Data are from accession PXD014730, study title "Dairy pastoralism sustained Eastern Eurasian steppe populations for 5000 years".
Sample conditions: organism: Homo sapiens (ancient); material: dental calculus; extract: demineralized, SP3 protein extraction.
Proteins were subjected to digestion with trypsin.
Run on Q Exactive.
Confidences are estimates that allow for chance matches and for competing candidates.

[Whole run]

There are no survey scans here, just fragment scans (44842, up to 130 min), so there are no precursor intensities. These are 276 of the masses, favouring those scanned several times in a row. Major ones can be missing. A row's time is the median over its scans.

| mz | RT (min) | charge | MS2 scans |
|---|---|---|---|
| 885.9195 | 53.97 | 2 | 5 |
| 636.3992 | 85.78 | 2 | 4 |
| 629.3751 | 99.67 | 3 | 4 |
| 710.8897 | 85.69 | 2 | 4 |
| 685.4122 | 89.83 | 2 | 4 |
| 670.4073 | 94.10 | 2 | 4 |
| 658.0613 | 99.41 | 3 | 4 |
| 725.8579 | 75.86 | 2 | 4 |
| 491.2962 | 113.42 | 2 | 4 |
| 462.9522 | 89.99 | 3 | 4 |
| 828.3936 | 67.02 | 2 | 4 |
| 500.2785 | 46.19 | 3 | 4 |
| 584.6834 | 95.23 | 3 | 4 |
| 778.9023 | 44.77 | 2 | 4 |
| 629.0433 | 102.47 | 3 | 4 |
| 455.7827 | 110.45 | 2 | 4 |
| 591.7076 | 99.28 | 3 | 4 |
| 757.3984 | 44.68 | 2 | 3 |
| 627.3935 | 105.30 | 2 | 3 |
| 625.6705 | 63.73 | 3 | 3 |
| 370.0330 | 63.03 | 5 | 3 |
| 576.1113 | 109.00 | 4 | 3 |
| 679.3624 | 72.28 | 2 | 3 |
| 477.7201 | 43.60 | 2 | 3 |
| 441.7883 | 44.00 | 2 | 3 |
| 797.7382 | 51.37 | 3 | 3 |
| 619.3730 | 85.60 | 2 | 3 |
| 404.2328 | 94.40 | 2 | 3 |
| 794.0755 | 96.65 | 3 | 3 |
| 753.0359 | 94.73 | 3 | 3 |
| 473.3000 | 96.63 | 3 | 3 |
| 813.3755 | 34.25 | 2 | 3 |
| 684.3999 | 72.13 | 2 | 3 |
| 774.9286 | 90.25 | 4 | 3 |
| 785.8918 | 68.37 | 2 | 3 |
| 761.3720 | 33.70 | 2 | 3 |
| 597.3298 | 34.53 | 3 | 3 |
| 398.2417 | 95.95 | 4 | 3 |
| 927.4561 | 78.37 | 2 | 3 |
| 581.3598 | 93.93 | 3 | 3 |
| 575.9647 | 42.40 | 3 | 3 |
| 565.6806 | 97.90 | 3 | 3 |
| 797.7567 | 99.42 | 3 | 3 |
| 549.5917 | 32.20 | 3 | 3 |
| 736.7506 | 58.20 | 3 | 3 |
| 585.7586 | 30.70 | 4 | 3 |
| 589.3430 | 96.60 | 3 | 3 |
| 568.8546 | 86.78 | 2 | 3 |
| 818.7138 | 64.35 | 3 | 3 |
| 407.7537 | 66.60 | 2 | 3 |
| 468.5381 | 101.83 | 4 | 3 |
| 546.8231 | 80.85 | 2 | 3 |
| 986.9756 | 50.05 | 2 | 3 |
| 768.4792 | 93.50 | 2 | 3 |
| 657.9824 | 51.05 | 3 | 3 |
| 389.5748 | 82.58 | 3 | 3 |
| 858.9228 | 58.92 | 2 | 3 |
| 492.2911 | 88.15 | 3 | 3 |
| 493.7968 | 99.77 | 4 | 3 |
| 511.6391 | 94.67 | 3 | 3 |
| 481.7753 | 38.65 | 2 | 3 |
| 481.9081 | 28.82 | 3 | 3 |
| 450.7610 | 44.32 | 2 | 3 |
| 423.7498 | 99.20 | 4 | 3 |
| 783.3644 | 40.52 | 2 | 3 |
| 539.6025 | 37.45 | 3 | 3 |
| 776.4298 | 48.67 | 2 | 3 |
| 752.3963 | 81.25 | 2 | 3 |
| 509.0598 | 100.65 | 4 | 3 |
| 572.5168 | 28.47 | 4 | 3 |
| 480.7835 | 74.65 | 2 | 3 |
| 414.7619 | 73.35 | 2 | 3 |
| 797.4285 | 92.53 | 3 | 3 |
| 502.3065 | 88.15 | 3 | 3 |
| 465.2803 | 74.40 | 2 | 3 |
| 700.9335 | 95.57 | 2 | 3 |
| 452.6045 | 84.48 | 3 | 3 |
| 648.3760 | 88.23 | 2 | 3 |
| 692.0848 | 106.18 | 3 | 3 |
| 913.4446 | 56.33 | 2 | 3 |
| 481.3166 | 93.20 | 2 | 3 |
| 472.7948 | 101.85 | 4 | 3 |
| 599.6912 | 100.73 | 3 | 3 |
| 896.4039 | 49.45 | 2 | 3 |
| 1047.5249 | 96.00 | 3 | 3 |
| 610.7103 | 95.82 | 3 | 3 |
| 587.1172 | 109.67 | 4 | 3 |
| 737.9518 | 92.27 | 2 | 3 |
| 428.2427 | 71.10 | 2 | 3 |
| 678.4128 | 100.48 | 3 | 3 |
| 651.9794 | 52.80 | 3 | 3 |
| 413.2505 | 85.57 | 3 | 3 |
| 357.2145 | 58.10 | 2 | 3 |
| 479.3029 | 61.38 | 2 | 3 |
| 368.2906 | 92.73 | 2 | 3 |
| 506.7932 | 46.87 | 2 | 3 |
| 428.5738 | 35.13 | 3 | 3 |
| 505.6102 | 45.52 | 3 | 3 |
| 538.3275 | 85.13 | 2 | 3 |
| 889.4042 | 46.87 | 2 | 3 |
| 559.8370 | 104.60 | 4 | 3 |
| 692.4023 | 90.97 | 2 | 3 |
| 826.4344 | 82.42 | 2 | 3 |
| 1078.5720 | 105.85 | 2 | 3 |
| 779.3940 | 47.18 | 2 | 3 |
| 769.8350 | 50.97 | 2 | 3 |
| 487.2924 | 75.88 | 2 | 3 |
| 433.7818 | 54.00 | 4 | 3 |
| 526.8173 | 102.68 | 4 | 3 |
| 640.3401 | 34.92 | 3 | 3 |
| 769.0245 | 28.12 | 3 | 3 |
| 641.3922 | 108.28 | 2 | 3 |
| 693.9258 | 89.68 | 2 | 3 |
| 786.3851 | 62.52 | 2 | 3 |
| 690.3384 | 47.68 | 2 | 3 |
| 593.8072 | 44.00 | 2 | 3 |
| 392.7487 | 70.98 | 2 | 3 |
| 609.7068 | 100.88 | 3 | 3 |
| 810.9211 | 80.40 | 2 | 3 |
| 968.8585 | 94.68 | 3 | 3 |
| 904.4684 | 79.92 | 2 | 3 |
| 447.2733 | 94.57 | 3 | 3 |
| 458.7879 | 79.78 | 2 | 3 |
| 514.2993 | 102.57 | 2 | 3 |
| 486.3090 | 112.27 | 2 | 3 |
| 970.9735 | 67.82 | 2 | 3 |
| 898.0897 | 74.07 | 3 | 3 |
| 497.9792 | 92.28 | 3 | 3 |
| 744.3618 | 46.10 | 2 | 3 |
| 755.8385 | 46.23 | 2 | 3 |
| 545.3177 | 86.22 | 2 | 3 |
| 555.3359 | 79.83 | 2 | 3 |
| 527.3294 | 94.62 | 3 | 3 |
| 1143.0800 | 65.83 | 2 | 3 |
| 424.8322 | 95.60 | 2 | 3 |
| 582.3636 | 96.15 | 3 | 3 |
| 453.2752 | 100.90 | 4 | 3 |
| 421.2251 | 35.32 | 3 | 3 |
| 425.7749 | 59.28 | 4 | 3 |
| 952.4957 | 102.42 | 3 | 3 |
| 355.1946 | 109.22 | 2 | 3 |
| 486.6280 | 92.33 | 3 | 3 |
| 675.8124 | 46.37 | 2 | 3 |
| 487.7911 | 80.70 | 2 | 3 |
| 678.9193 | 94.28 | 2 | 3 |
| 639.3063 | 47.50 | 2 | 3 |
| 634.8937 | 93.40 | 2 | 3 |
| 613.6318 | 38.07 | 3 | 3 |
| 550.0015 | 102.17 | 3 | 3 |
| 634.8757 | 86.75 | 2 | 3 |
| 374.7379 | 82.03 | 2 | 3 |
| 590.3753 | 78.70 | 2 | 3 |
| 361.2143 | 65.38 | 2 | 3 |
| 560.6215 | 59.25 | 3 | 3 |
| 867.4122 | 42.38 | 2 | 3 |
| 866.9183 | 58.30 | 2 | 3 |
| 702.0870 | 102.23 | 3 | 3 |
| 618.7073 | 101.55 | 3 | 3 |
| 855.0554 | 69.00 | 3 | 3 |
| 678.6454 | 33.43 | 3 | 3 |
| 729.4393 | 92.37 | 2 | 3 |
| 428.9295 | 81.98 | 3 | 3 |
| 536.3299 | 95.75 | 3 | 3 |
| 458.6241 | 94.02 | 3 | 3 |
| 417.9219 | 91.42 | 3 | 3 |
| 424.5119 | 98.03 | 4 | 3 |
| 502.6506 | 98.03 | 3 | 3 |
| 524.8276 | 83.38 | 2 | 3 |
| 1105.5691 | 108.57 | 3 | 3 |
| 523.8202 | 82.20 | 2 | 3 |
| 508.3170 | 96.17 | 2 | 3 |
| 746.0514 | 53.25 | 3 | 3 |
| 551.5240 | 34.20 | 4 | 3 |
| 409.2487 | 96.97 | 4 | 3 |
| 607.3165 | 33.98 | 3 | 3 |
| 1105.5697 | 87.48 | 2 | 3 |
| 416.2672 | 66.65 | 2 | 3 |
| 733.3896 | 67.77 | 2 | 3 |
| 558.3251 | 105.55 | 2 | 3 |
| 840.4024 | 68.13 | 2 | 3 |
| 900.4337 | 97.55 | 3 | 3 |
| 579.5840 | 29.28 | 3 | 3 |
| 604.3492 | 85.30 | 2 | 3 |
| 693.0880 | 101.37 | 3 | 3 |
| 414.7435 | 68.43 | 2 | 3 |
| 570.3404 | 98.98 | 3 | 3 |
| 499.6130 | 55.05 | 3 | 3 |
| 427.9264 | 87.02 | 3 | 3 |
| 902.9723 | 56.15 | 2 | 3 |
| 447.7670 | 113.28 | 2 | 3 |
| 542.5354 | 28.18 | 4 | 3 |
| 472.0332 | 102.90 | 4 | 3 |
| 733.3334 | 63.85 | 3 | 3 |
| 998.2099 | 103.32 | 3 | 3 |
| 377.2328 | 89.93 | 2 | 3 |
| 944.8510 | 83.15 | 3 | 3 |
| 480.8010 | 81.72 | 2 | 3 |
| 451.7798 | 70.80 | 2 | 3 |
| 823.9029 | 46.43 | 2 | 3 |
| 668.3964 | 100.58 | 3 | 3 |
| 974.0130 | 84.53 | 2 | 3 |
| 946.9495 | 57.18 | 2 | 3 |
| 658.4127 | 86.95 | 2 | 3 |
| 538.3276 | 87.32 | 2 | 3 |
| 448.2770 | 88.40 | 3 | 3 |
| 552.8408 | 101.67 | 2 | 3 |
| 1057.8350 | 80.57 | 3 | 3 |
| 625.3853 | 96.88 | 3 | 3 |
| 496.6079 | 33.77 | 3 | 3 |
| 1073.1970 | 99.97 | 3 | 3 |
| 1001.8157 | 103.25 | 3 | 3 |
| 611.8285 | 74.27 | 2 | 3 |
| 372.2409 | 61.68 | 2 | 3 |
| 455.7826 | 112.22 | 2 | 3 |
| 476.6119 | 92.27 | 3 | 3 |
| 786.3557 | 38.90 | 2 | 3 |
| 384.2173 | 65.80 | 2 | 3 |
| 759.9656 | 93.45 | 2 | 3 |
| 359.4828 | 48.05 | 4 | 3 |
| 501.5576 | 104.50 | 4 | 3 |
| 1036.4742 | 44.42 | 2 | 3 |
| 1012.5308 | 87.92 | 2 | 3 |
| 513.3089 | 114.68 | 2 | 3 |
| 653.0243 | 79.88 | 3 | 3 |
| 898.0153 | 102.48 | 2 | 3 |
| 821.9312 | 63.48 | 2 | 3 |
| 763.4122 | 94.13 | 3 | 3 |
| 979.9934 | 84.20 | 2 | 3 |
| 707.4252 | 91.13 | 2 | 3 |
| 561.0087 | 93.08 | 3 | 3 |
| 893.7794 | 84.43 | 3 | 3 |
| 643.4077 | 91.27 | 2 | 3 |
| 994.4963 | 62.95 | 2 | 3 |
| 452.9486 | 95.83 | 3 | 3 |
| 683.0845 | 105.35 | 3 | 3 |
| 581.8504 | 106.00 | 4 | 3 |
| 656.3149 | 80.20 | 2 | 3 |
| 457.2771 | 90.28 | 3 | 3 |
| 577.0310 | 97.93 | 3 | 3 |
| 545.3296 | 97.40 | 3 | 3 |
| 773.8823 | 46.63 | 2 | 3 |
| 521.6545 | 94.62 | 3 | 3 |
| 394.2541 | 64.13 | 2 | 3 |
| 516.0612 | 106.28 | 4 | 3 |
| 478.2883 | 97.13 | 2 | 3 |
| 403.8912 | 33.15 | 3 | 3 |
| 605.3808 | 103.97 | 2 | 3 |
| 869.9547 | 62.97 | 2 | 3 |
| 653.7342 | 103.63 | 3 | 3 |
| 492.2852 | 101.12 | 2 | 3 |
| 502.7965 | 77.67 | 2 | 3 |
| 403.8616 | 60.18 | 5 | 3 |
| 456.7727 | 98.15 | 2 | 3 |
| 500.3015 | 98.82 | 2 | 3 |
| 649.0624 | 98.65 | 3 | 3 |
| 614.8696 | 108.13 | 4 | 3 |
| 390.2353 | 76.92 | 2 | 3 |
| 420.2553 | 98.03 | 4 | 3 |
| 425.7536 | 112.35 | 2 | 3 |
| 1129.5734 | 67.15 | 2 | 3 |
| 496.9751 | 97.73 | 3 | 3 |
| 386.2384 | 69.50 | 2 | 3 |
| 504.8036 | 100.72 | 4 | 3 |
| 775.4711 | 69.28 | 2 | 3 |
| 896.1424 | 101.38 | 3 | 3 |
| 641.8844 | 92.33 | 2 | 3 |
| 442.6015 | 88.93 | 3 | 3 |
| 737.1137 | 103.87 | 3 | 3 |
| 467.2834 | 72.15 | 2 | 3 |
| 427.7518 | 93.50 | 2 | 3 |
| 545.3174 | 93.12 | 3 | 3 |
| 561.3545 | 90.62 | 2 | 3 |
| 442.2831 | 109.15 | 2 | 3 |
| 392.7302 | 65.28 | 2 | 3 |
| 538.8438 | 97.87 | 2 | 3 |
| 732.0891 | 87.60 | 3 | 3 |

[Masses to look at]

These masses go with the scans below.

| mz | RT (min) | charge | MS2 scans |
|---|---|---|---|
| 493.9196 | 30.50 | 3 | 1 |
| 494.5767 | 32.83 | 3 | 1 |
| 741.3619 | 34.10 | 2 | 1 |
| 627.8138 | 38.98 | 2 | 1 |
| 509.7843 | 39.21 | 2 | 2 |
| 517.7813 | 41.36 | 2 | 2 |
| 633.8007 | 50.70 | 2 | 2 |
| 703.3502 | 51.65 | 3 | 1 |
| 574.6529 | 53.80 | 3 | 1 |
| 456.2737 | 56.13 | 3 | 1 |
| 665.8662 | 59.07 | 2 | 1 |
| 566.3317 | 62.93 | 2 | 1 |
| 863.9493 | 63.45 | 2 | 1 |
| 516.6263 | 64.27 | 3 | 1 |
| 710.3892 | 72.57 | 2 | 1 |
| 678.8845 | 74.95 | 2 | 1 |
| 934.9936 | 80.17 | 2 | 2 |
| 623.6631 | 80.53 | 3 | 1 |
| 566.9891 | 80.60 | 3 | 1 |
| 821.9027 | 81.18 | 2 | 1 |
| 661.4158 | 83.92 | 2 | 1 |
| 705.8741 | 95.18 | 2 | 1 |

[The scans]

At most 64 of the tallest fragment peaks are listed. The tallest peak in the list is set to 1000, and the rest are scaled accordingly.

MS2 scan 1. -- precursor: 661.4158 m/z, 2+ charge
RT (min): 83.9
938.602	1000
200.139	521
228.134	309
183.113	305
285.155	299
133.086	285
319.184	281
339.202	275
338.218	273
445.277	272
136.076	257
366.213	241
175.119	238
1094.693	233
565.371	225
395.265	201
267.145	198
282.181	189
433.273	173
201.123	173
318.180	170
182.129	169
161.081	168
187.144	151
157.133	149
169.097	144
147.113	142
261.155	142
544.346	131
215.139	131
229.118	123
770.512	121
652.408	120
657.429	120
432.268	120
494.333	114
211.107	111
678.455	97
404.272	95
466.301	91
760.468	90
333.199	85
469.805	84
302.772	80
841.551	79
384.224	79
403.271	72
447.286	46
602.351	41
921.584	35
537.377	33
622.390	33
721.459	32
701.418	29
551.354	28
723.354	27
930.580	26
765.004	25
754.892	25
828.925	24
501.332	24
Matched peaks:
147.113 → y1 +K
261.155 → y2 +N
445.277 → y4 +AL
544.346 → y5 +V
657.429 → y6 +L
770.512 → y7 +L
841.551 → y8 +A
938.602 → y9 +P
469.805 → y9^2+
1094.693 → y11 +GV
228.134 → b2 +QV
285.155 → b3 +G
384.224 → b4 +V
921.584 → y9-NH3
211.107 → b2-NH3
267.145 → b3-H2O
366.213 → b4-H2O
760.468 → b8-H2O
930.580 → b10-H2O
200.139 → a2
652.408 → prec-H2O^2+
169.097 → internal-PA
282.181 → internal-PAL
395.265 → internal-PALL
494.333 → internal-PALLV
565.371 → internal-PALLVA
First choice: QVGVPALLVALNK, 99%

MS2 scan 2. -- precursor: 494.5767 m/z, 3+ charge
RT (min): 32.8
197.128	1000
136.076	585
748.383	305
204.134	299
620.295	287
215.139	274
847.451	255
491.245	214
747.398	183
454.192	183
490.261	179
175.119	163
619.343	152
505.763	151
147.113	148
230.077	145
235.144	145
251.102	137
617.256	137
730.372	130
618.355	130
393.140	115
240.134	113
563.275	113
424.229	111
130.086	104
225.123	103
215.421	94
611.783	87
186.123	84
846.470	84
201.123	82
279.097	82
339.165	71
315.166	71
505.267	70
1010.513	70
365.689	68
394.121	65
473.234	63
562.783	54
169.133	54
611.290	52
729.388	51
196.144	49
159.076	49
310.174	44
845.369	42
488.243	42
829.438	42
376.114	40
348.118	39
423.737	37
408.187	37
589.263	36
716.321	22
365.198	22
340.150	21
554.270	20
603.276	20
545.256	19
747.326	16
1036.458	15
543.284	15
Matched peaks:
147.113 → y1 +K
204.134 → y2 +G
491.245 → y5 +GTQ[Deamidated]
619.343 → y6 +K
310.174 → y6^2+
748.383 → y7 +E
847.451 → y8 +V
424.229 → y8^2+
1010.513 → y9 +Y
505.763 → y9^2+
563.275 → y10^2+ +D
620.295 → y11^2+ +N
130.086 → y1-NH3
186.123 → y2-H2O
315.166 → y3-H2O
473.234 → y5-H2O
730.372 → y7-H2O
365.689 → y7-H2O^2+
829.438 → y8-H2O
554.270 → y10-H2O^2+
611.290 → y11-H2O^2+
611.783 → y11-NH3^2+
225.123 → b2-H2O
339.165 → b3-H2O
340.150 → b3-NH3
454.192 → b4-H2O
617.256 → b5-H2O
716.321 → b6-H2O
845.369 → b7-H2O
215.139 → a2
159.076 → internal-GT
230.077 → internal-ND
251.102 → internal-DY-CO
279.097 → internal-DY
393.140 → internal-NDY
136.076 → immonium Y
First choice: Q[Deamidated]INDYVEKGTQ[Deamidated]GK, 98%

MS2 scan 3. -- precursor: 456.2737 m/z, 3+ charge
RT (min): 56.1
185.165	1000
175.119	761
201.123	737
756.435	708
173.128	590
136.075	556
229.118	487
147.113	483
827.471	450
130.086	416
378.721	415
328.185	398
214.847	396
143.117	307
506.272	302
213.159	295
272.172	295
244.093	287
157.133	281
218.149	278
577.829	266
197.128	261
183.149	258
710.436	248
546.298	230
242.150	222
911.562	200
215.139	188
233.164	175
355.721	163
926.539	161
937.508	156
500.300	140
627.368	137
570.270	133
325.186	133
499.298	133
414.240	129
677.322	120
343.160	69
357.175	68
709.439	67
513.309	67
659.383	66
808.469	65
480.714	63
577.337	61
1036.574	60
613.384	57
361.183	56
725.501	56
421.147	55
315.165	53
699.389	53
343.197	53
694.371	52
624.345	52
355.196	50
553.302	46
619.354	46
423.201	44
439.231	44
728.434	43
Matched peaks:
175.119 → y1 +R
361.183 → y3 +GQ[Deamidated]
546.298 → y5 +GK
659.383 → y6 +I
756.435 → y7 +P
378.721 → y7^2+
827.471 → y8 +A
414.240 → y8^2+
926.539 → y9 +V
577.829 → y11^2+ +DL
213.159 → b2 +VI
328.185 → b3 +D
185.165 → a2
315.165 → internal-KGQ[Deamidated]
First choice: VIDLVAPIGKGQ[Deamidated]R, 98%

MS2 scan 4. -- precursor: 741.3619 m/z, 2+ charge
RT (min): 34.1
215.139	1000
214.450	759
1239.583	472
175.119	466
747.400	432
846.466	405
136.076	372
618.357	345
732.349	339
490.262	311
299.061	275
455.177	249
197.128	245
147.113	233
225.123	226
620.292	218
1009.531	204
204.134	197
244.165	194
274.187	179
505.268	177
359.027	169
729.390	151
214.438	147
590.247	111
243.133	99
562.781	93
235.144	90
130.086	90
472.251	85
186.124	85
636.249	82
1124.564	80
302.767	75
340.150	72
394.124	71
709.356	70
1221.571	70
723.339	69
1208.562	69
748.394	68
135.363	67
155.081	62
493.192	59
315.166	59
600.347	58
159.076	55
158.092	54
Same neutral mass as scan 2, in a different charge state. A modification may sit on another residue here, which would move the fragments between the two sites. Shared peaks include scan 2's y1, y2 and y11^2+.
Matched peaks:
147.113 → y1 +K
204.134 → y2 +G
490.262 → y5 +GTQ
618.357 → y6 +K
747.400 → y7 +E
846.466 → y8 +V
1009.531 → y9 +Y
505.268 → y9^2+
1124.564 → y10 +D
562.781 → y10^2+
1239.583 → y11 +N[Deamidated]
620.292 → y11^2+
243.133 → b2 +Q[Deamidated]I
636.249 → b5 +N[Deamidated]DY
130.086 → y1-NH3
186.124 → y2-H2O
315.166 → y3-NH3
472.251 → y5-H2O
600.347 → y6-H2O
729.390 → y7-H2O
1221.571 → y11-H2O
225.123 → b2-H2O
340.150 → b3-H2O
455.177 → b4-H2O
215.139 → a2
732.349 → prec-H2O^2+
159.076 → internal-GT
394.124 → internal-N[Deamidated]DY
493.192 → internal-N[Deamidated]DYV
136.076 → immonium Y
First choice: Q[Deamidated]IN[Deamidated]DYVEKGTQGK, 99%

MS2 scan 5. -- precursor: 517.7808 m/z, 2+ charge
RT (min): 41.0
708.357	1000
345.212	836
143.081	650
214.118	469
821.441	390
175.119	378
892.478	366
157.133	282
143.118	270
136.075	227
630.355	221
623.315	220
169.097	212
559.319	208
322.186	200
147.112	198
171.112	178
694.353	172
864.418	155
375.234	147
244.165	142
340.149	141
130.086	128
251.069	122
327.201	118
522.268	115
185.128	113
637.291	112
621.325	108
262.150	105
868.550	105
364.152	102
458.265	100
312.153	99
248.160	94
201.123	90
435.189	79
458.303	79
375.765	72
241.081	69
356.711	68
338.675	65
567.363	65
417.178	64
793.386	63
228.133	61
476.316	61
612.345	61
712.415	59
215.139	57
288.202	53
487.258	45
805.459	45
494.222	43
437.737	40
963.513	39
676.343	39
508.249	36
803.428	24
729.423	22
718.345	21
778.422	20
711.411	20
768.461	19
Matched peaks:
147.112 → y1 +K
248.160 → y2 +T
345.212 → y3 +P
621.325 → y5 +M[Dioxidation]I
708.357 → y6 +S
821.441 → y7 +L
892.478 → y8 +A
963.513 → y9 +A
143.081 → b2 +AA
214.118 → b3 +A
327.201 → b4 +L
130.086 → y1-NH3
803.428 → y7-H2O
437.737 → y8-H2O^2+
157.133 → internal-AL-CO
185.128 → internal-AL
201.123 → internal-LS
251.069 → internal-SM[Dioxidation]
364.152 → internal-LSM[Dioxidation]
435.189 → internal-ALSM[Dioxidation]
First choice: AAALSM[Dioxidation]IPTK, 90%

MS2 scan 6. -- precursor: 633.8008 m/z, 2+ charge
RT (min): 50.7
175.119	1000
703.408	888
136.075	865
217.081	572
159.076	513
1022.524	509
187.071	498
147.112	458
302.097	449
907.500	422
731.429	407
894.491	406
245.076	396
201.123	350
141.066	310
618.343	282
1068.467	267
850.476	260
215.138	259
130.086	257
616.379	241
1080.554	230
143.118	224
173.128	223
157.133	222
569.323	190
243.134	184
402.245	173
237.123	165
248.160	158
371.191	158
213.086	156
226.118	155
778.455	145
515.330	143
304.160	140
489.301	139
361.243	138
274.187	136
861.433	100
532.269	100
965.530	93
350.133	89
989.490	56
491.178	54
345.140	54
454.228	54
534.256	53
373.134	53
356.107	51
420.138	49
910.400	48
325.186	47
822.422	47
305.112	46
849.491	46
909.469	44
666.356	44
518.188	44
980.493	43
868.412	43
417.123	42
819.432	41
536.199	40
Matched peaks:
175.119 → y1 +R
274.187 → y2 +V
402.245 → y3 +Q
515.330 → y4 +I
616.379 → y5 +T
703.408 → y6 +S
850.476 → y7 +F
907.500 → y8 +G
1022.524 → y9 +D
245.076 → b2 +DE
417.123 → b4 +DG
217.081 → a2
302.097 → internal-EDG
First choice: DEDGFSTIQVR, 99%

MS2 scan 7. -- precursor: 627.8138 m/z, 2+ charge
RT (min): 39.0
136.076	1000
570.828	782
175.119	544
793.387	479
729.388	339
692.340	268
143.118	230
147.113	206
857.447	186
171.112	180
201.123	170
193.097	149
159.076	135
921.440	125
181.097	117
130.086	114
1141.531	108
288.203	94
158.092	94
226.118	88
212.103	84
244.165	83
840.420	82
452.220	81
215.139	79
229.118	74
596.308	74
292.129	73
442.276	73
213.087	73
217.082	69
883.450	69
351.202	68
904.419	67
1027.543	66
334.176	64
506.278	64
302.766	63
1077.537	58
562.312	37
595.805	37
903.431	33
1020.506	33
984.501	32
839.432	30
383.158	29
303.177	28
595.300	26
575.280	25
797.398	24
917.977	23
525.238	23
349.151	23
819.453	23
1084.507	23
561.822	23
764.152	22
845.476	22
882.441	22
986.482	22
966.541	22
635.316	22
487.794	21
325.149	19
Matched peaks:
175.119 → y1 +R
288.203 → y2 +I
506.278 → y4 +M[Oxidation]A
635.316 → y5 +E
692.340 → y6 +G
793.387 → y7 +T
921.440 → y8 +Q
1084.507 → y9 +Y
1141.531 → y10 +G
171.112 → b2 +LG
334.176 → b3 +Y
158.092 → y1-NH3
442.276 → y4-CH4SO
729.388 → y7-CH4SO
857.447 → y8-CH4SO
903.431 → y8-H2O
904.419 → y8-NH3
452.220 → y8-H2O^2+
1020.506 → y9-CH4SO
1077.537 → y10-CH4SO
143.118 → a2
159.076 → internal-TG
292.129 → internal-YQ
349.151 → internal-GYQ
136.076 → immonium Y
First choice: LGYQTGEM[Oxidation]AIR, 99%

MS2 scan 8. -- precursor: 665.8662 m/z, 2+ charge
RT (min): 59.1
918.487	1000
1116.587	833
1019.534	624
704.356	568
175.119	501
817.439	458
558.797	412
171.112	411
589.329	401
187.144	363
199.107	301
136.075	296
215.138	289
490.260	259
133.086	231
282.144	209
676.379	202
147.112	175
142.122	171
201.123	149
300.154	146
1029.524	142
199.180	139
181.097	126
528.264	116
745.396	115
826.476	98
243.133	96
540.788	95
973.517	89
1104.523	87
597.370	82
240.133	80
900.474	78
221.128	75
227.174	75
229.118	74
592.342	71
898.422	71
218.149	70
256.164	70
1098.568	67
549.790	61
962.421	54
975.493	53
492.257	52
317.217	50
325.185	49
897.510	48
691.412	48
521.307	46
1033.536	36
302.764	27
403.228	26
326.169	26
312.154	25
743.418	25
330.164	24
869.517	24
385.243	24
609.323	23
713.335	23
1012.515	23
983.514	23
Matched peaks:
175.119 → y1 +R
403.228 → y3 +LD
490.260 → y4 +S
589.329 → y5 +V
704.356 → y6 +D
817.439 → y7 +L
918.487 → y8 +T
1019.534 → y9 +T
1116.587 → y10 +P
558.797 → y10^2+
609.323 → y11^2+ +T
215.138 → b2 +IT
900.474 → y8-H2O
1098.568 → y10-H2O
549.790 → y10-H2O^2+
187.144 → a2
171.112 → internal-TP-CO
181.097 → internal-TP-H2O
199.107 → internal-TP
201.123 → internal-SL
229.118 → internal-LD
282.144 → internal-TPT-H2O
300.154 → internal-TPT
312.154 → internal-TLD-H2O
330.164 → internal-TLD
528.264 → internal-PTTLD
First choice: ITPTTLDVSLDR, 99%

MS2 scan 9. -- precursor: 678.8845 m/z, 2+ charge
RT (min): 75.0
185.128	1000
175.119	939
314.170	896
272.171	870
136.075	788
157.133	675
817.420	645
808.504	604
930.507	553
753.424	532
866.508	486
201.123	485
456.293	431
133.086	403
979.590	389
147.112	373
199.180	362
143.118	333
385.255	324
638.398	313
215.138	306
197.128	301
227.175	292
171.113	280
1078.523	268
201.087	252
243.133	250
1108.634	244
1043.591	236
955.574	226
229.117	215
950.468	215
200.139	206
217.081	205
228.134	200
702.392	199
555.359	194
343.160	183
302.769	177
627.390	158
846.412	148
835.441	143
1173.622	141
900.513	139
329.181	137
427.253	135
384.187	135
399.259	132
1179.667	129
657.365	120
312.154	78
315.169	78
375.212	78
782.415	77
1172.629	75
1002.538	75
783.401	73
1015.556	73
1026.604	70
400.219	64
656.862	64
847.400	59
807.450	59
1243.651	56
Matched peaks:
175.119 → y1 +R
272.171 → y2 +P
385.255 → y3 +L
456.293 → y4 +A
555.359 → y5 +V
702.392 → y6 +M[Oxidation]
817.420 → y7 +D
930.507 → y8 +L
1043.591 → y9 +L
1172.629 → y10 +E
185.128 → b2 +IA
314.170 → b3 +E
427.253 → b4 +L
638.398 → y6-CH4SO
753.424 → y7-CH4SO
866.508 → y8-CH4SO
979.590 → y9-CH4SO
1108.634 → y10-CH4SO
1179.667 → y11-CH4SO
157.133 → a2
399.259 → a4
First choice: IAELLDM[Oxidation]VALPR, 99%

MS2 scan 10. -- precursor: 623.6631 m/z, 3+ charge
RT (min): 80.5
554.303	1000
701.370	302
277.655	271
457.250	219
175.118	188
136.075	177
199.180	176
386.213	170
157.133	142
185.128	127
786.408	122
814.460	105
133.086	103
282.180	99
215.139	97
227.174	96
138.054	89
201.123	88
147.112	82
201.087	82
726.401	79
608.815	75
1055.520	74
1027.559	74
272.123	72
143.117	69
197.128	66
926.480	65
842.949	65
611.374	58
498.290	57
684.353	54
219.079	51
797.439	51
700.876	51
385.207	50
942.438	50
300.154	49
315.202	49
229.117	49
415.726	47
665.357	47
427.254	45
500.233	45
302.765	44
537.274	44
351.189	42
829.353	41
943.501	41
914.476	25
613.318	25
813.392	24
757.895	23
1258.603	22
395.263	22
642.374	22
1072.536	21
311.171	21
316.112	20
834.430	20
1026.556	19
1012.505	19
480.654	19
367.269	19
Matched peaks:
175.118 → y1 +R
386.213 → y4 +GPG
457.250 → y5 +A
554.303 → y6 +P
277.655 → y6^2+
701.370 → y7 +F
351.189 → y7^2+
814.460 → y8 +I
943.501 → y9 +E
1072.536 → y10 +E
1258.603 → y12 +DA
227.174 → b2 +LI
427.254 → b4 +AE
498.290 → b5 +A
611.374 → b6 +L
726.401 → b7 +D
797.439 → b8 +A
926.480 → b9 +E
1055.520 → b10 +E
537.274 → y6-NH3
813.392 → y16-NH3^2+
199.180 → a2
157.133 → internal-IA-CO
185.128 → internal-IA
201.087 → internal-AE
201.123 → internal-LD-CO
229.117 → internal-LD
272.123 → internal-AEA
300.154 → internal-ALD
316.112 → internal-DAE
385.207 → internal-IAEA
First choice: LIAEALDAEEIFPAGPGR, 99%

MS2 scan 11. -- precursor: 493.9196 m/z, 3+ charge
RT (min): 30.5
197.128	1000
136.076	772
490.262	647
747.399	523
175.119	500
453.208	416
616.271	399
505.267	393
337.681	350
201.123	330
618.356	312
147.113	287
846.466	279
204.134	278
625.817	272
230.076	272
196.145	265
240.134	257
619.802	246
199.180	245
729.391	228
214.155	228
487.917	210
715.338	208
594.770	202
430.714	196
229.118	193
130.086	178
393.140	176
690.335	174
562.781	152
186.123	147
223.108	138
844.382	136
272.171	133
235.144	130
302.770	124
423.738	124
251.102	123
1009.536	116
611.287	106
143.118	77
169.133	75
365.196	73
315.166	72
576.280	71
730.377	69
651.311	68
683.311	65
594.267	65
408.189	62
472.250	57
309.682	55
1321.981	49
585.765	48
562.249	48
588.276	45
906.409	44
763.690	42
Against scan 4, the neutral mass is about 1.97 Da lighter. Recurring here: scan 4's y2, y5, y6, y7, y8, y9, y9^2+ and y10^2+.
Matched peaks:
147.113 → y1 +K
204.134 → y2 +G
490.262 → y5 +GTQ
618.356 → y6 +K
309.682 → y6^2+
747.399 → y7 +E
846.466 → y8 +V
423.738 → y8^2+
1009.536 → y9 +Y
505.267 → y9^2+
562.781 → y10^2+ +D
619.802 → y11^2+ +N
130.086 → y1-NH3
186.123 → y2-H2O
315.166 → y3-NH3
472.250 → y5-H2O
729.391 → y7-H2O
730.377 → y7-NH3
365.196 → y7-H2O^2+
611.287 → y11-NH3^2+
453.208 → b4-H2O
616.271 → b5-H2O
715.338 → b6-H2O
844.382 → b7-H2O
214.155 → a2
487.917 → prec-H2O^3+
201.123 → internal-VE-CO
229.118 → internal-VE
230.076 → internal-ND
393.140 → internal-NDY
136.076 → immonium Y
First choice: QINDYVEKGTQGK, 99%

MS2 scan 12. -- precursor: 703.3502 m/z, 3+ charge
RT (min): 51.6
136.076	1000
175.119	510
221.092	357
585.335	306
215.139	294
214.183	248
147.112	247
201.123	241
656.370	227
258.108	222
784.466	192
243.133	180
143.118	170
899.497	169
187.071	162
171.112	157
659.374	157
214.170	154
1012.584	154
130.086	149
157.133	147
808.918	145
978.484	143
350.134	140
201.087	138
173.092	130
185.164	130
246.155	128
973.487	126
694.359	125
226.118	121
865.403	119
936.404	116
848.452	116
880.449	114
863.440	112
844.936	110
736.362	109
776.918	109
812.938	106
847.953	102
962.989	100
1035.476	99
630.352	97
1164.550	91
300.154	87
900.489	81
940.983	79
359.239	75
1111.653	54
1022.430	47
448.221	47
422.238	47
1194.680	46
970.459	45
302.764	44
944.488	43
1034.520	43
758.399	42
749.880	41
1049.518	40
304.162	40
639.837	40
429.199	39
Matched peaks:
175.119 → y1 +R
246.155 → y2 +A
359.239 → y3 +I
585.335 → y5 +PE
656.370 → y6 +A
784.466 → y7 +K
899.497 → y8 +D
1012.584 → y9 +L
1111.653 → y10 +V
694.359 → y12^2+ +Q[Deamidated]M[Oxidation]
758.399 → y13^2+ +Q
808.918 → y14^2+ +T
221.092 → b2 +YG
350.134 → b3 +Q[Deamidated]
1194.680 → y11-CH4SO
749.880 → y13-NH3^2+
776.918 → y14-CH4SO^2+
173.092 → internal-AT
187.071 → internal-GQ[Deamidated]
201.087 → internal-Q[Deamidated]A
215.139 → internal-EI-CO
243.133 → internal-EI
258.108 → internal-QQ[Deamidated]
136.076 → immonium Y
First choice: YGQ[Deamidated]AATQQ[Deamidated]M[Oxidation]VLDKAPEIAR, 70%; or YGQ[Deamidated]AATQ[Deamidated]QM[Oxidation]VLDKAPEIAR, 20%

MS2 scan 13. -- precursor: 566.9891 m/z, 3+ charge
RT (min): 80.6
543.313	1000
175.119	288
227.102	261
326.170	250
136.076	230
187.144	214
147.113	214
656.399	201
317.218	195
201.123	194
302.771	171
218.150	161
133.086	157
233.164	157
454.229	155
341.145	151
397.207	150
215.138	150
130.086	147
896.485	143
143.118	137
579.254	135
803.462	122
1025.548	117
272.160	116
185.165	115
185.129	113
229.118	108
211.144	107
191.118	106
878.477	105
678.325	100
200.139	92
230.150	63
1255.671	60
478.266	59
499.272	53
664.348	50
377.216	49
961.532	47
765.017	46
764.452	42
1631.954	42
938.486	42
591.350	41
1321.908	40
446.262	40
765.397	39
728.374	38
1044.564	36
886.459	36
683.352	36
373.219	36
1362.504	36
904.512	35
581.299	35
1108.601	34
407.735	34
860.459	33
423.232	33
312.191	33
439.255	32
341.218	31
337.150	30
Matched peaks:
147.113 → y1 +K
218.150 → y2 +A
317.218 → y3 +V
446.262 → y4 +E
543.313 → y5 +P
272.160 → y5^2+
656.399 → y6 +L
803.462 → y7 +F
904.512 → y8 +T
961.532 → y9 +G
1108.601 → y10 +F
1255.671 → y11 +F
215.138 → b2 +LT
591.350 → b5 +TKF
896.485 → b8 +FGT
130.086 → y1-NH3
200.139 → y2-H2O
201.123 → y2-NH3
878.477 → b8-H2O
1025.548 → b9-H2O
683.352 → b12-NH3^2+
187.144 → a2
211.144 → internal-LP
227.102 → internal-PE
229.118 → internal-EV
230.150 → internal-TK
326.170 → internal-PEV
377.216 → internal-TKF
397.207 → internal-PEVA
439.255 → internal-LPEV
478.266 → internal-TTKF
First choice: LTTKFFGTFLPEVAK, 99%

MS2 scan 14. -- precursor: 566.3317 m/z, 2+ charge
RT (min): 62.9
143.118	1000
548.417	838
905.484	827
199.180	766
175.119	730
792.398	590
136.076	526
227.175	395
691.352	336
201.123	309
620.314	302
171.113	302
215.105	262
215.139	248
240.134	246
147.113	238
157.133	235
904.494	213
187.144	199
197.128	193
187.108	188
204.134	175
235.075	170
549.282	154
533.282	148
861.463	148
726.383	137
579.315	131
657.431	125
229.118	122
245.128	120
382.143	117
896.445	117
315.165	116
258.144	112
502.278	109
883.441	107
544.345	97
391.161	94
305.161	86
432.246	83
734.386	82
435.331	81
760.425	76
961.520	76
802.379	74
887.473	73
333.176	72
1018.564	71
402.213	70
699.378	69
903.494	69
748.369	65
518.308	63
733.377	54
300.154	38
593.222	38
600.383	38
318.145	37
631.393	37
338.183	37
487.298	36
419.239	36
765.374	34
Matched peaks:
175.119 → y1 +R
419.239 → y3 +PF
533.282 → y5 +GG
620.314 → y6 +S
691.352 → y7 +A
792.398 → y8 +T
905.484 → y9 +L
1018.564 → y10 +I
227.175 → b2 +LI
305.161 → y2-NH3
402.213 → y3-NH3
887.473 → y9-H2O
199.180 → a2
First choice: LILTASGGPFR, 50%; or LLLTASGGPFR, 50%

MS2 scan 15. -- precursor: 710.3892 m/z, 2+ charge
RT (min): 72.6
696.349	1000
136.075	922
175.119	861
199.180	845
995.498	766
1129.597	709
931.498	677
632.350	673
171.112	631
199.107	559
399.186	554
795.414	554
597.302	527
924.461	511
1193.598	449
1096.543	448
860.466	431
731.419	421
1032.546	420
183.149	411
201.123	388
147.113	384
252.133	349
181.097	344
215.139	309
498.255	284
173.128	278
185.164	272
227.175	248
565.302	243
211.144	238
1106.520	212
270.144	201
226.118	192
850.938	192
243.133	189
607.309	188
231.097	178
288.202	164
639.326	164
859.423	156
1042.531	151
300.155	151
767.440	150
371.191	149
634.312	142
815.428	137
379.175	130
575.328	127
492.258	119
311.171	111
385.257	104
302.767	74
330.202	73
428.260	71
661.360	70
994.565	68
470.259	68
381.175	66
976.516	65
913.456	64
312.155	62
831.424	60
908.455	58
Matched peaks:
175.119 → y1 +R
379.175 → y3 +GM[Oxidation]
492.258 → y4 +L
639.326 → y5 +F
696.349 → y6 +G
795.414 → y7 +V
924.461 → y8 +E
995.498 → y9 +A
498.255 → y9^2+
1096.543 → y10 +T
1193.598 → y11 +P
597.302 → y11^2+
227.175 → b2 +LL
428.260 → y4-CH4SO
575.328 → y5-CH4SO
632.350 → y6-CH4SO
731.419 → y7-CH4SO
860.466 → y8-CH4SO
931.498 → y9-CH4SO
1032.546 → y10-CH4SO
1129.597 → y11-CH4SO
565.302 → y11-CH4SO^2+
199.180 → a2
252.133 → internal-PTA-H2O
270.144 → internal-PTA
300.155 → internal-AEV
399.186 → internal-PTAE
First choice: LLPTAEVGFLGM[Oxidation]R, 99%

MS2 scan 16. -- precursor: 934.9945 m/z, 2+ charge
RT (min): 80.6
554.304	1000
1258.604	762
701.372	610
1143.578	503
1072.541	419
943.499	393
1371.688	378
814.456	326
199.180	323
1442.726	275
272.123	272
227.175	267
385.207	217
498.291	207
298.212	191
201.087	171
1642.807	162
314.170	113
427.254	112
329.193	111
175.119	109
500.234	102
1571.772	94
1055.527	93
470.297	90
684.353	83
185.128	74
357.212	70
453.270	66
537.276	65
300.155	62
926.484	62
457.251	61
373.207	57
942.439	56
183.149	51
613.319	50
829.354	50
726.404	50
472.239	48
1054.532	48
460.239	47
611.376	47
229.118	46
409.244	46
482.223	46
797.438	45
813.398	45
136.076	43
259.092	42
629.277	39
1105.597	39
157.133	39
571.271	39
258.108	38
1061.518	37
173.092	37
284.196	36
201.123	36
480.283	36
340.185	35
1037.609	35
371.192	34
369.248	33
Same neutral mass as scan 10, at another charge and at about the same time. Recurring here: scan 10's y1, y5, y6, y7, y8, y9, y10 and y12.
Matched peaks:
175.119 → y1 +R
329.193 → y3 +PG
457.251 → y5 +AG
554.304 → y6 +P
701.372 → y7 +F
814.456 → y8 +I
943.499 → y9 +E
1072.541 → y10 +E
1143.578 → y11 +A
1258.604 → y12 +D
1371.688 → y13 +L
1442.726 → y14 +A
1571.772 → y15 +E
1642.807 → y16 +A
227.175 → b2 +LI
298.212 → b3 +A
427.254 → b4 +E
498.291 → b5 +A
611.376 → b6 +L
726.404 → b7 +D
797.438 → b8 +A
926.484 → b9 +E
1055.527 → b10 +E
537.276 → y6-NH3
1054.532 → y10-H2O
813.398 → y16-NH3^2+
409.244 → b4-H2O
480.283 → b5-H2O
199.180 → a2
470.297 → a5
157.133 → internal-IA-CO
173.092 → internal-AE-CO
185.128 → internal-IA
201.087 → internal-AE
201.123 → internal-LD-CO
229.118 → internal-LD
259.092 → internal-EE
272.123 → internal-AEA
300.155 → internal-ALD
314.170 → internal-IAE
371.192 → internal-ALDA
385.207 → internal-IAEA
First choice: LIAEALDAEEIFPAGPGR, 99%

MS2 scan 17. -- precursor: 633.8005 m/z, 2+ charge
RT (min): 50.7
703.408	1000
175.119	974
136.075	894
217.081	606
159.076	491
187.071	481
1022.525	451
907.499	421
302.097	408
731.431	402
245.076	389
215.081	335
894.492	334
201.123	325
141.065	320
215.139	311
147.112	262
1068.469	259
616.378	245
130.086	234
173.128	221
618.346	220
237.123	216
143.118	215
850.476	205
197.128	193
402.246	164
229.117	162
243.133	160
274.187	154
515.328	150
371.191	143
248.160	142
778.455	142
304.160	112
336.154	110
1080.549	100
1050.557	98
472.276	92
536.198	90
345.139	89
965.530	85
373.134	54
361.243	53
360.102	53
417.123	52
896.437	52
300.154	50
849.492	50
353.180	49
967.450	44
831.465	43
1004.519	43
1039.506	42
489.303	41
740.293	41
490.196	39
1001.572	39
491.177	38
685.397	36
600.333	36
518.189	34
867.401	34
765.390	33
Same precursor as scan 6 and at about the same time. Shared peaks include that scan's y2, y3, y4, y5, y6, y7, y8 and y9.
Matched peaks:
175.119 → y1 +R
274.187 → y2 +V
402.246 → y3 +Q
515.328 → y4 +I
616.378 → y5 +T
703.408 → y6 +S
850.476 → y7 +F
907.499 → y8 +G
1022.525 → y9 +D
245.076 → b2 +DE
360.102 → b3 +D
417.123 → b4 +G
685.397 → y6-H2O
1004.519 → y9-H2O
217.081 → a2
302.097 → internal-EDG
336.154 → internal-FST
First choice: DEDGFSTIQVR, 99%

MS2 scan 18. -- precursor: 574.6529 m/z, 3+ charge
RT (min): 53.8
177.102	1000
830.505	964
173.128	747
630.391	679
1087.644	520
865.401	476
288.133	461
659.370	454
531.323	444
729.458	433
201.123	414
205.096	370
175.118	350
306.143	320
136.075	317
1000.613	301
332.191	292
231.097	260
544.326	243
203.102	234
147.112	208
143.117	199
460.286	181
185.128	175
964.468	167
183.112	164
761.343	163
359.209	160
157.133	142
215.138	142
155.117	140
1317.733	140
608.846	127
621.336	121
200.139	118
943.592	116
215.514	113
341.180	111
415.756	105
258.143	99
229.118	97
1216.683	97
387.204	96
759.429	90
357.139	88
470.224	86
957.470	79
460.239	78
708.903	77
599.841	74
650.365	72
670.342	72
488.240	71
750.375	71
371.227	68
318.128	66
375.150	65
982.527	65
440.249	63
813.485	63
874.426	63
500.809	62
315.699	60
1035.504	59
Matched peaks:
147.112 → y1 +K
332.191 → y3 +GQ
460.286 → y4 +K
531.323 → y5 +A
630.391 → y6 +V
315.699 → y6^2+
729.458 → y7 +V
830.505 → y8 +T
415.756 → y8^2+
943.592 → y9 +I
1000.613 → y10 +G
500.809 → y10^2+
1087.644 → y11 +S
544.326 → y11^2+
1216.683 → y12 +E
608.846 → y12^2+
1317.733 → y13 +T
659.370 → y13^2+
708.903 → y14^2+ +V
759.429 → y15^2+ +T
205.096 → b2 +GF
306.143 → b3 +T
258.143 → y2-NH3
813.485 → y8-NH3
599.841 → y12-H2O^2+
650.365 → y13-H2O^2+
288.133 → b3-H2O
387.204 → b4-H2O
761.343 → b8-H2O
874.426 → b9-H2O
177.102 → a2
173.128 → internal-TV-CO
183.112 → internal-TV-H2O
200.139 → internal-AK
201.123 → internal-TV
203.102 → internal-TE-CO
215.138 → internal-IT
231.097 → internal-TE
318.128 → internal-TES
371.227 → internal-GITV
375.150 → internal-TESG
First choice: GFTVTESGITVVAKGQK, 99%

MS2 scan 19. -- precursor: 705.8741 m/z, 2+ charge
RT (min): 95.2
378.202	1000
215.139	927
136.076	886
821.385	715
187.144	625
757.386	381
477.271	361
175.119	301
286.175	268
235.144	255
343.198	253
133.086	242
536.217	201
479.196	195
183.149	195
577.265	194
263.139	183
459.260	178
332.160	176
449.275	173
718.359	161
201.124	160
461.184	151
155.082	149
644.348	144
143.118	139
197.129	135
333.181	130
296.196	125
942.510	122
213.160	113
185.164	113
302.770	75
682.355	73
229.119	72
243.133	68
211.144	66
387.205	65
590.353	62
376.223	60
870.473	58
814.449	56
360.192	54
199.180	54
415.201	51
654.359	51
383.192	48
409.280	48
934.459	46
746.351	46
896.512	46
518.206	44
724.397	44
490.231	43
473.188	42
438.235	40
Matched peaks:
286.175 → y3 +PLG
343.198 → y4 +G
490.231 → y5 +M[Oxidation]
577.265 → y6 +S
821.385 → y8 +PF
215.139 → b2 +TL
378.202 → b3 +Y
477.271 → b4 +V
590.353 → b5 +I
757.386 → y8-CH4SO
870.473 → y9-CH4SO
197.129 → b2-H2O
360.192 → b3-H2O
459.260 → b4-H2O
187.144 → a2
449.275 → a4
155.082 → internal-GP
183.149 → internal-IP-CO
185.164 → internal-VI-CO
211.144 → internal-IP
213.160 → internal-VI
235.144 → internal-YV-CO
263.139 → internal-YV
332.160 → internal-PFS
376.223 → internal-LYV
415.201 → internal-M[Oxidation]GPL
479.196 → internal-PFSM[Oxidation]
536.217 → internal-PFSM[Oxidation]G
136.076 → immonium Y
First choice: TLYVIPFSM[Oxidation]GPLG, 99%

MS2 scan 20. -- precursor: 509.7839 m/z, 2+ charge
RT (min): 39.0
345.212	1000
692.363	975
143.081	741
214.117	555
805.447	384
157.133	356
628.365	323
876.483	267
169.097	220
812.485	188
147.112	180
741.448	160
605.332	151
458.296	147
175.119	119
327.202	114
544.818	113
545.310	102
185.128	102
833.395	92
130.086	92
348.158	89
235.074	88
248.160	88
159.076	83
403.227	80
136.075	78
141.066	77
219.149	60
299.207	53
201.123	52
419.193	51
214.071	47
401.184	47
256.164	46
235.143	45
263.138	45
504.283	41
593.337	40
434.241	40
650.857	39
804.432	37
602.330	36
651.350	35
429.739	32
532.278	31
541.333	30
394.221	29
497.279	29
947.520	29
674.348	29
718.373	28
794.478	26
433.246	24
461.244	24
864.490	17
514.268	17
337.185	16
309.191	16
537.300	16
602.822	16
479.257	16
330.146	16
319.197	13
Against scan 5, the neutral mass is about 15.99 Da lighter. The peaks in common include scan 5's b2, b3, b4, y1, y2 and y3. Moved by the same mass: that scan's y5 to 605.332, y6 to 692.363, y7 to 805.447, y8 to 876.483, y9 to 947.520.
Matched peaks:
147.112 → y1 +K
248.160 → y2 +T
345.212 → y3 +P
458.296 → y4 +I
605.332 → y5 +M[Oxidation]
692.363 → y6 +S
805.447 → y7 +L
403.227 → y7^2+
876.483 → y8 +A
947.520 → y9 +A
143.081 → b2 +AA
214.117 → b3 +A
327.202 → b4 +L
674.348 → b7 +SM[Oxidation]I
130.086 → y1-NH3
541.333 → y5-CH4SO
628.365 → y6-CH4SO
741.448 → y7-CH4SO
394.221 → y7-H2O^2+
812.485 → y8-CH4SO
429.739 → y8-H2O^2+
309.191 → b4-H2O
299.207 → a4
157.133 → internal-AL-CO
185.128 → internal-AL
201.123 → internal-LS
235.074 → internal-SM[Oxidation]
256.164 → internal-AAL
330.146 → internal-LSM[Oxidation]-H2O
348.158 → internal-LSM[Oxidation]
419.193 → internal-ALSM[Oxidation]
461.244 → internal-LSM[Oxidation]I
First choice: AAALSM[Oxidation]IPTK, 99%

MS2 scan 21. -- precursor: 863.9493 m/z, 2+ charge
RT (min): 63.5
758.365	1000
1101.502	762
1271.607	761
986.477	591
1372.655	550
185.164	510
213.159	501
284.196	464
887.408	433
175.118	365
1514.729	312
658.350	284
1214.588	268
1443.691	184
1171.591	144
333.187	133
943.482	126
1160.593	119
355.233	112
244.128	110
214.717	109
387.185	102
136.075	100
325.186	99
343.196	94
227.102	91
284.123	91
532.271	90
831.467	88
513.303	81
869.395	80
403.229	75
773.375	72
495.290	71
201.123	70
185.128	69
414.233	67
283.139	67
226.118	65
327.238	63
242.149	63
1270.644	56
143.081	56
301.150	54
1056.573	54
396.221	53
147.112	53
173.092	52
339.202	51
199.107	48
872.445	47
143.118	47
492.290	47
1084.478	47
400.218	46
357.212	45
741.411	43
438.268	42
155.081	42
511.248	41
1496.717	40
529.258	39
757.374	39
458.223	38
Matched peaks:
175.118 → y1 +R
403.229 → y3 +LD
532.271 → y4 +E
758.365 → y6 +PE
887.408 → y7 +E
986.477 → y8 +V
1101.502 → y9 +D
1214.588 → y10 +L
1271.607 → y11 +G
1372.655 → y12 +T
1443.691 → y13 +A
1514.729 → y14 +A
213.159 → b2 +VI
284.196 → b3 +A
355.233 → b4 +A
513.303 → b6 +TG
741.411 → b8 +LD
869.395 → y7-H2O
1084.478 → y9-NH3
1496.717 → y14-H2O
438.268 → b5-H2O
495.290 → b6-H2O
185.164 → a2
327.238 → a4
143.081 → internal-AA
155.081 → internal-AT-H2O
173.092 → internal-AT
185.128 → internal-IA
199.107 → internal-EP-CO
226.118 → internal-AAT-H2O
227.102 → internal-EP
244.128 → internal-AAT
301.150 → internal-AATG
343.196 → internal-ATGL
357.212 → internal-IAAT
387.185 → internal-TGLD
First choice: VIAATGLDVEPEELDR, 99%

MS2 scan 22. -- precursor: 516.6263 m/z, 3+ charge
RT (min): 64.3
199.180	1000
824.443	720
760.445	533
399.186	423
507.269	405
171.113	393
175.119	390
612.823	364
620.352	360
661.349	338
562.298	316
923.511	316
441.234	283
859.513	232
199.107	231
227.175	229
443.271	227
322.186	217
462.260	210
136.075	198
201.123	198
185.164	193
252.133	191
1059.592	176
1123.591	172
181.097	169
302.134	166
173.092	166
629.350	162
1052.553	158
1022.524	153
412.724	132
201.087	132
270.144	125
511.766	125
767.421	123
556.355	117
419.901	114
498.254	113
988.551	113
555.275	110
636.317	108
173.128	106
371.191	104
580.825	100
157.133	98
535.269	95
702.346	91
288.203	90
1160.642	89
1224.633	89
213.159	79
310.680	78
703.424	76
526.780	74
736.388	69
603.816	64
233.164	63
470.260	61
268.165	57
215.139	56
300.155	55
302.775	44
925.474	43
Matched peaks:
175.119 → y1 +R
507.269 → y4 +GM[Oxidation]K
620.352 → y5 +L
310.680 → y5^2+
767.421 → y6 +F
824.443 → y7 +G
412.724 → y7^2+
923.511 → y8 +V
462.260 → y8^2+
1052.553 → y9 +E
526.780 → y9^2+
1123.591 → y10 +A
562.298 → y10^2+
1224.633 → y11 +T
612.823 → y11^2+
661.349 → y12^2+ +P
441.234 → y12^3+
227.175 → b2 +LL
443.271 → y4-CH4SO
556.355 → y5-CH4SO
703.424 → y6-CH4SO
760.445 → y7-CH4SO
859.513 → y8-CH4SO
988.551 → y9-CH4SO
1059.592 → y10-CH4SO
1160.642 → y11-CH4SO
580.825 → y11-CH4SO^2+
603.816 → y11-H2O^2+
629.350 → y12-CH4SO^2+
199.180 → a2
171.113 → internal-LG
173.092 → internal-TA
181.097 → internal-PT-H2O
199.107 → internal-PT
201.087 → internal-AE
252.133 → internal-PTA-H2O
270.144 → internal-PTA
300.155 → internal-AEV
302.134 → internal-TAE
399.186 → internal-PTAE
498.254 → internal-PTAEV
555.275 → internal-PTAEVG
First choice: LLPTAEVGFLGM[Oxidation]KR, 99%

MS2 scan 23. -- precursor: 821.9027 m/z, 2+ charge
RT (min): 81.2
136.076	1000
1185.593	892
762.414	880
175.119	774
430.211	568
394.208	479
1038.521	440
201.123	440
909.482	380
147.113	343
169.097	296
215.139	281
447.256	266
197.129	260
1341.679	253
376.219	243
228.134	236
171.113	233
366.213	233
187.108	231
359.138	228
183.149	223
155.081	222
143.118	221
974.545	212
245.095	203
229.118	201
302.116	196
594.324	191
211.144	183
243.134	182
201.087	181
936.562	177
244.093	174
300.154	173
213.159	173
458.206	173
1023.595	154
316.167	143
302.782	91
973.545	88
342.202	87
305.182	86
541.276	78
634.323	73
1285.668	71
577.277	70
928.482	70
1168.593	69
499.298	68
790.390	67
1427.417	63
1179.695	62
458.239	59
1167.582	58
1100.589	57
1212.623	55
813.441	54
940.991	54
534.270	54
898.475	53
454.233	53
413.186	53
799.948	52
Matched peaks:
147.113 → y1 +K
305.182 → y3 +GT
376.219 → y4 +A
447.256 → y5 +A
594.324 → y6 +F
762.414 → y8 +PA
909.482 → y9 +F
1038.521 → y10 +E
1185.593 → y11 +F
1341.679 → y13 +GV
155.081 → b2 +GP
302.116 → b3 +M[Oxidation]
359.138 → b4 +G
458.206 → b5 +V
1167.582 → y11-H2O
634.323 → y12-NH3^2+
394.208 → b5-CH4SO
541.276 → b6-CH4SO
430.211 → a5
316.167 → internal-FPA
458.239 → internal-PAFAA
1168.593 → y11-H2O M+1
First choice: GPM[Oxidation]GVFEFPAFAAGTK, 98%

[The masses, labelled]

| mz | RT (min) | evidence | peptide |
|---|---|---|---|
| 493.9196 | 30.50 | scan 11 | QINDYVEKGTQGK |
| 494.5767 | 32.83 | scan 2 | Q[Deamidated]INDYVEKGTQ[Deamidated]GK |
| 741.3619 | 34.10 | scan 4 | Q[Deamidated]IN[Deamidated]DYVEKGTQGK |
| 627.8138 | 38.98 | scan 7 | LGYQTGEM[Oxidation]AIR |
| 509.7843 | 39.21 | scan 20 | AAALSM[Oxidation]IPTK |
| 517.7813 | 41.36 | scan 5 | AAALSM[Dioxidation]IPTK |
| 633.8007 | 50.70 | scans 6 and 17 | DEDGFSTIQVR |
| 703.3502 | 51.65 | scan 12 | YGQ[Deamidated]AATQQ[Deamidated]M[Oxidation]VLDKAPEIAR (site uncertain) |
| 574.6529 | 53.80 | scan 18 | GFTVTESGITVVAKGQK |
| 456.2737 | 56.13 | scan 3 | VIDLVAPIGKGQ[Deamidated]R |
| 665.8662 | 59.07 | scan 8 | ITPTTLDVSLDR |
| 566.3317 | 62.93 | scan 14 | LILTASGGPFR (I or L uncertain) |
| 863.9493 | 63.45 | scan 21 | VIAATGLDVEPEELDR |
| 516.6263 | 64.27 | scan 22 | LLPTAEVGFLGM[Oxidation]KR |
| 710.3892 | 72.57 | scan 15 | LLPTAEVGFLGM[Oxidation]R |
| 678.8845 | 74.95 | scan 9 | IAELLDM[Oxidation]VALPR |
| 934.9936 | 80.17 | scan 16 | LIAEALDAEEIFPAGPGR |
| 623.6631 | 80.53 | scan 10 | LIAEALDAEEIFPAGPGR |
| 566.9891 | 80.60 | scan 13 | LTTKFFGTFLPEVAK |
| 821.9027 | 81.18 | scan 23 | GPM[Oxidation]GVFEFPAFAAGTK |
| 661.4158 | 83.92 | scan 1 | QVGVPALLVALNK |
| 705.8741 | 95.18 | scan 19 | TLYVIPFSM[Oxidation]GPLG |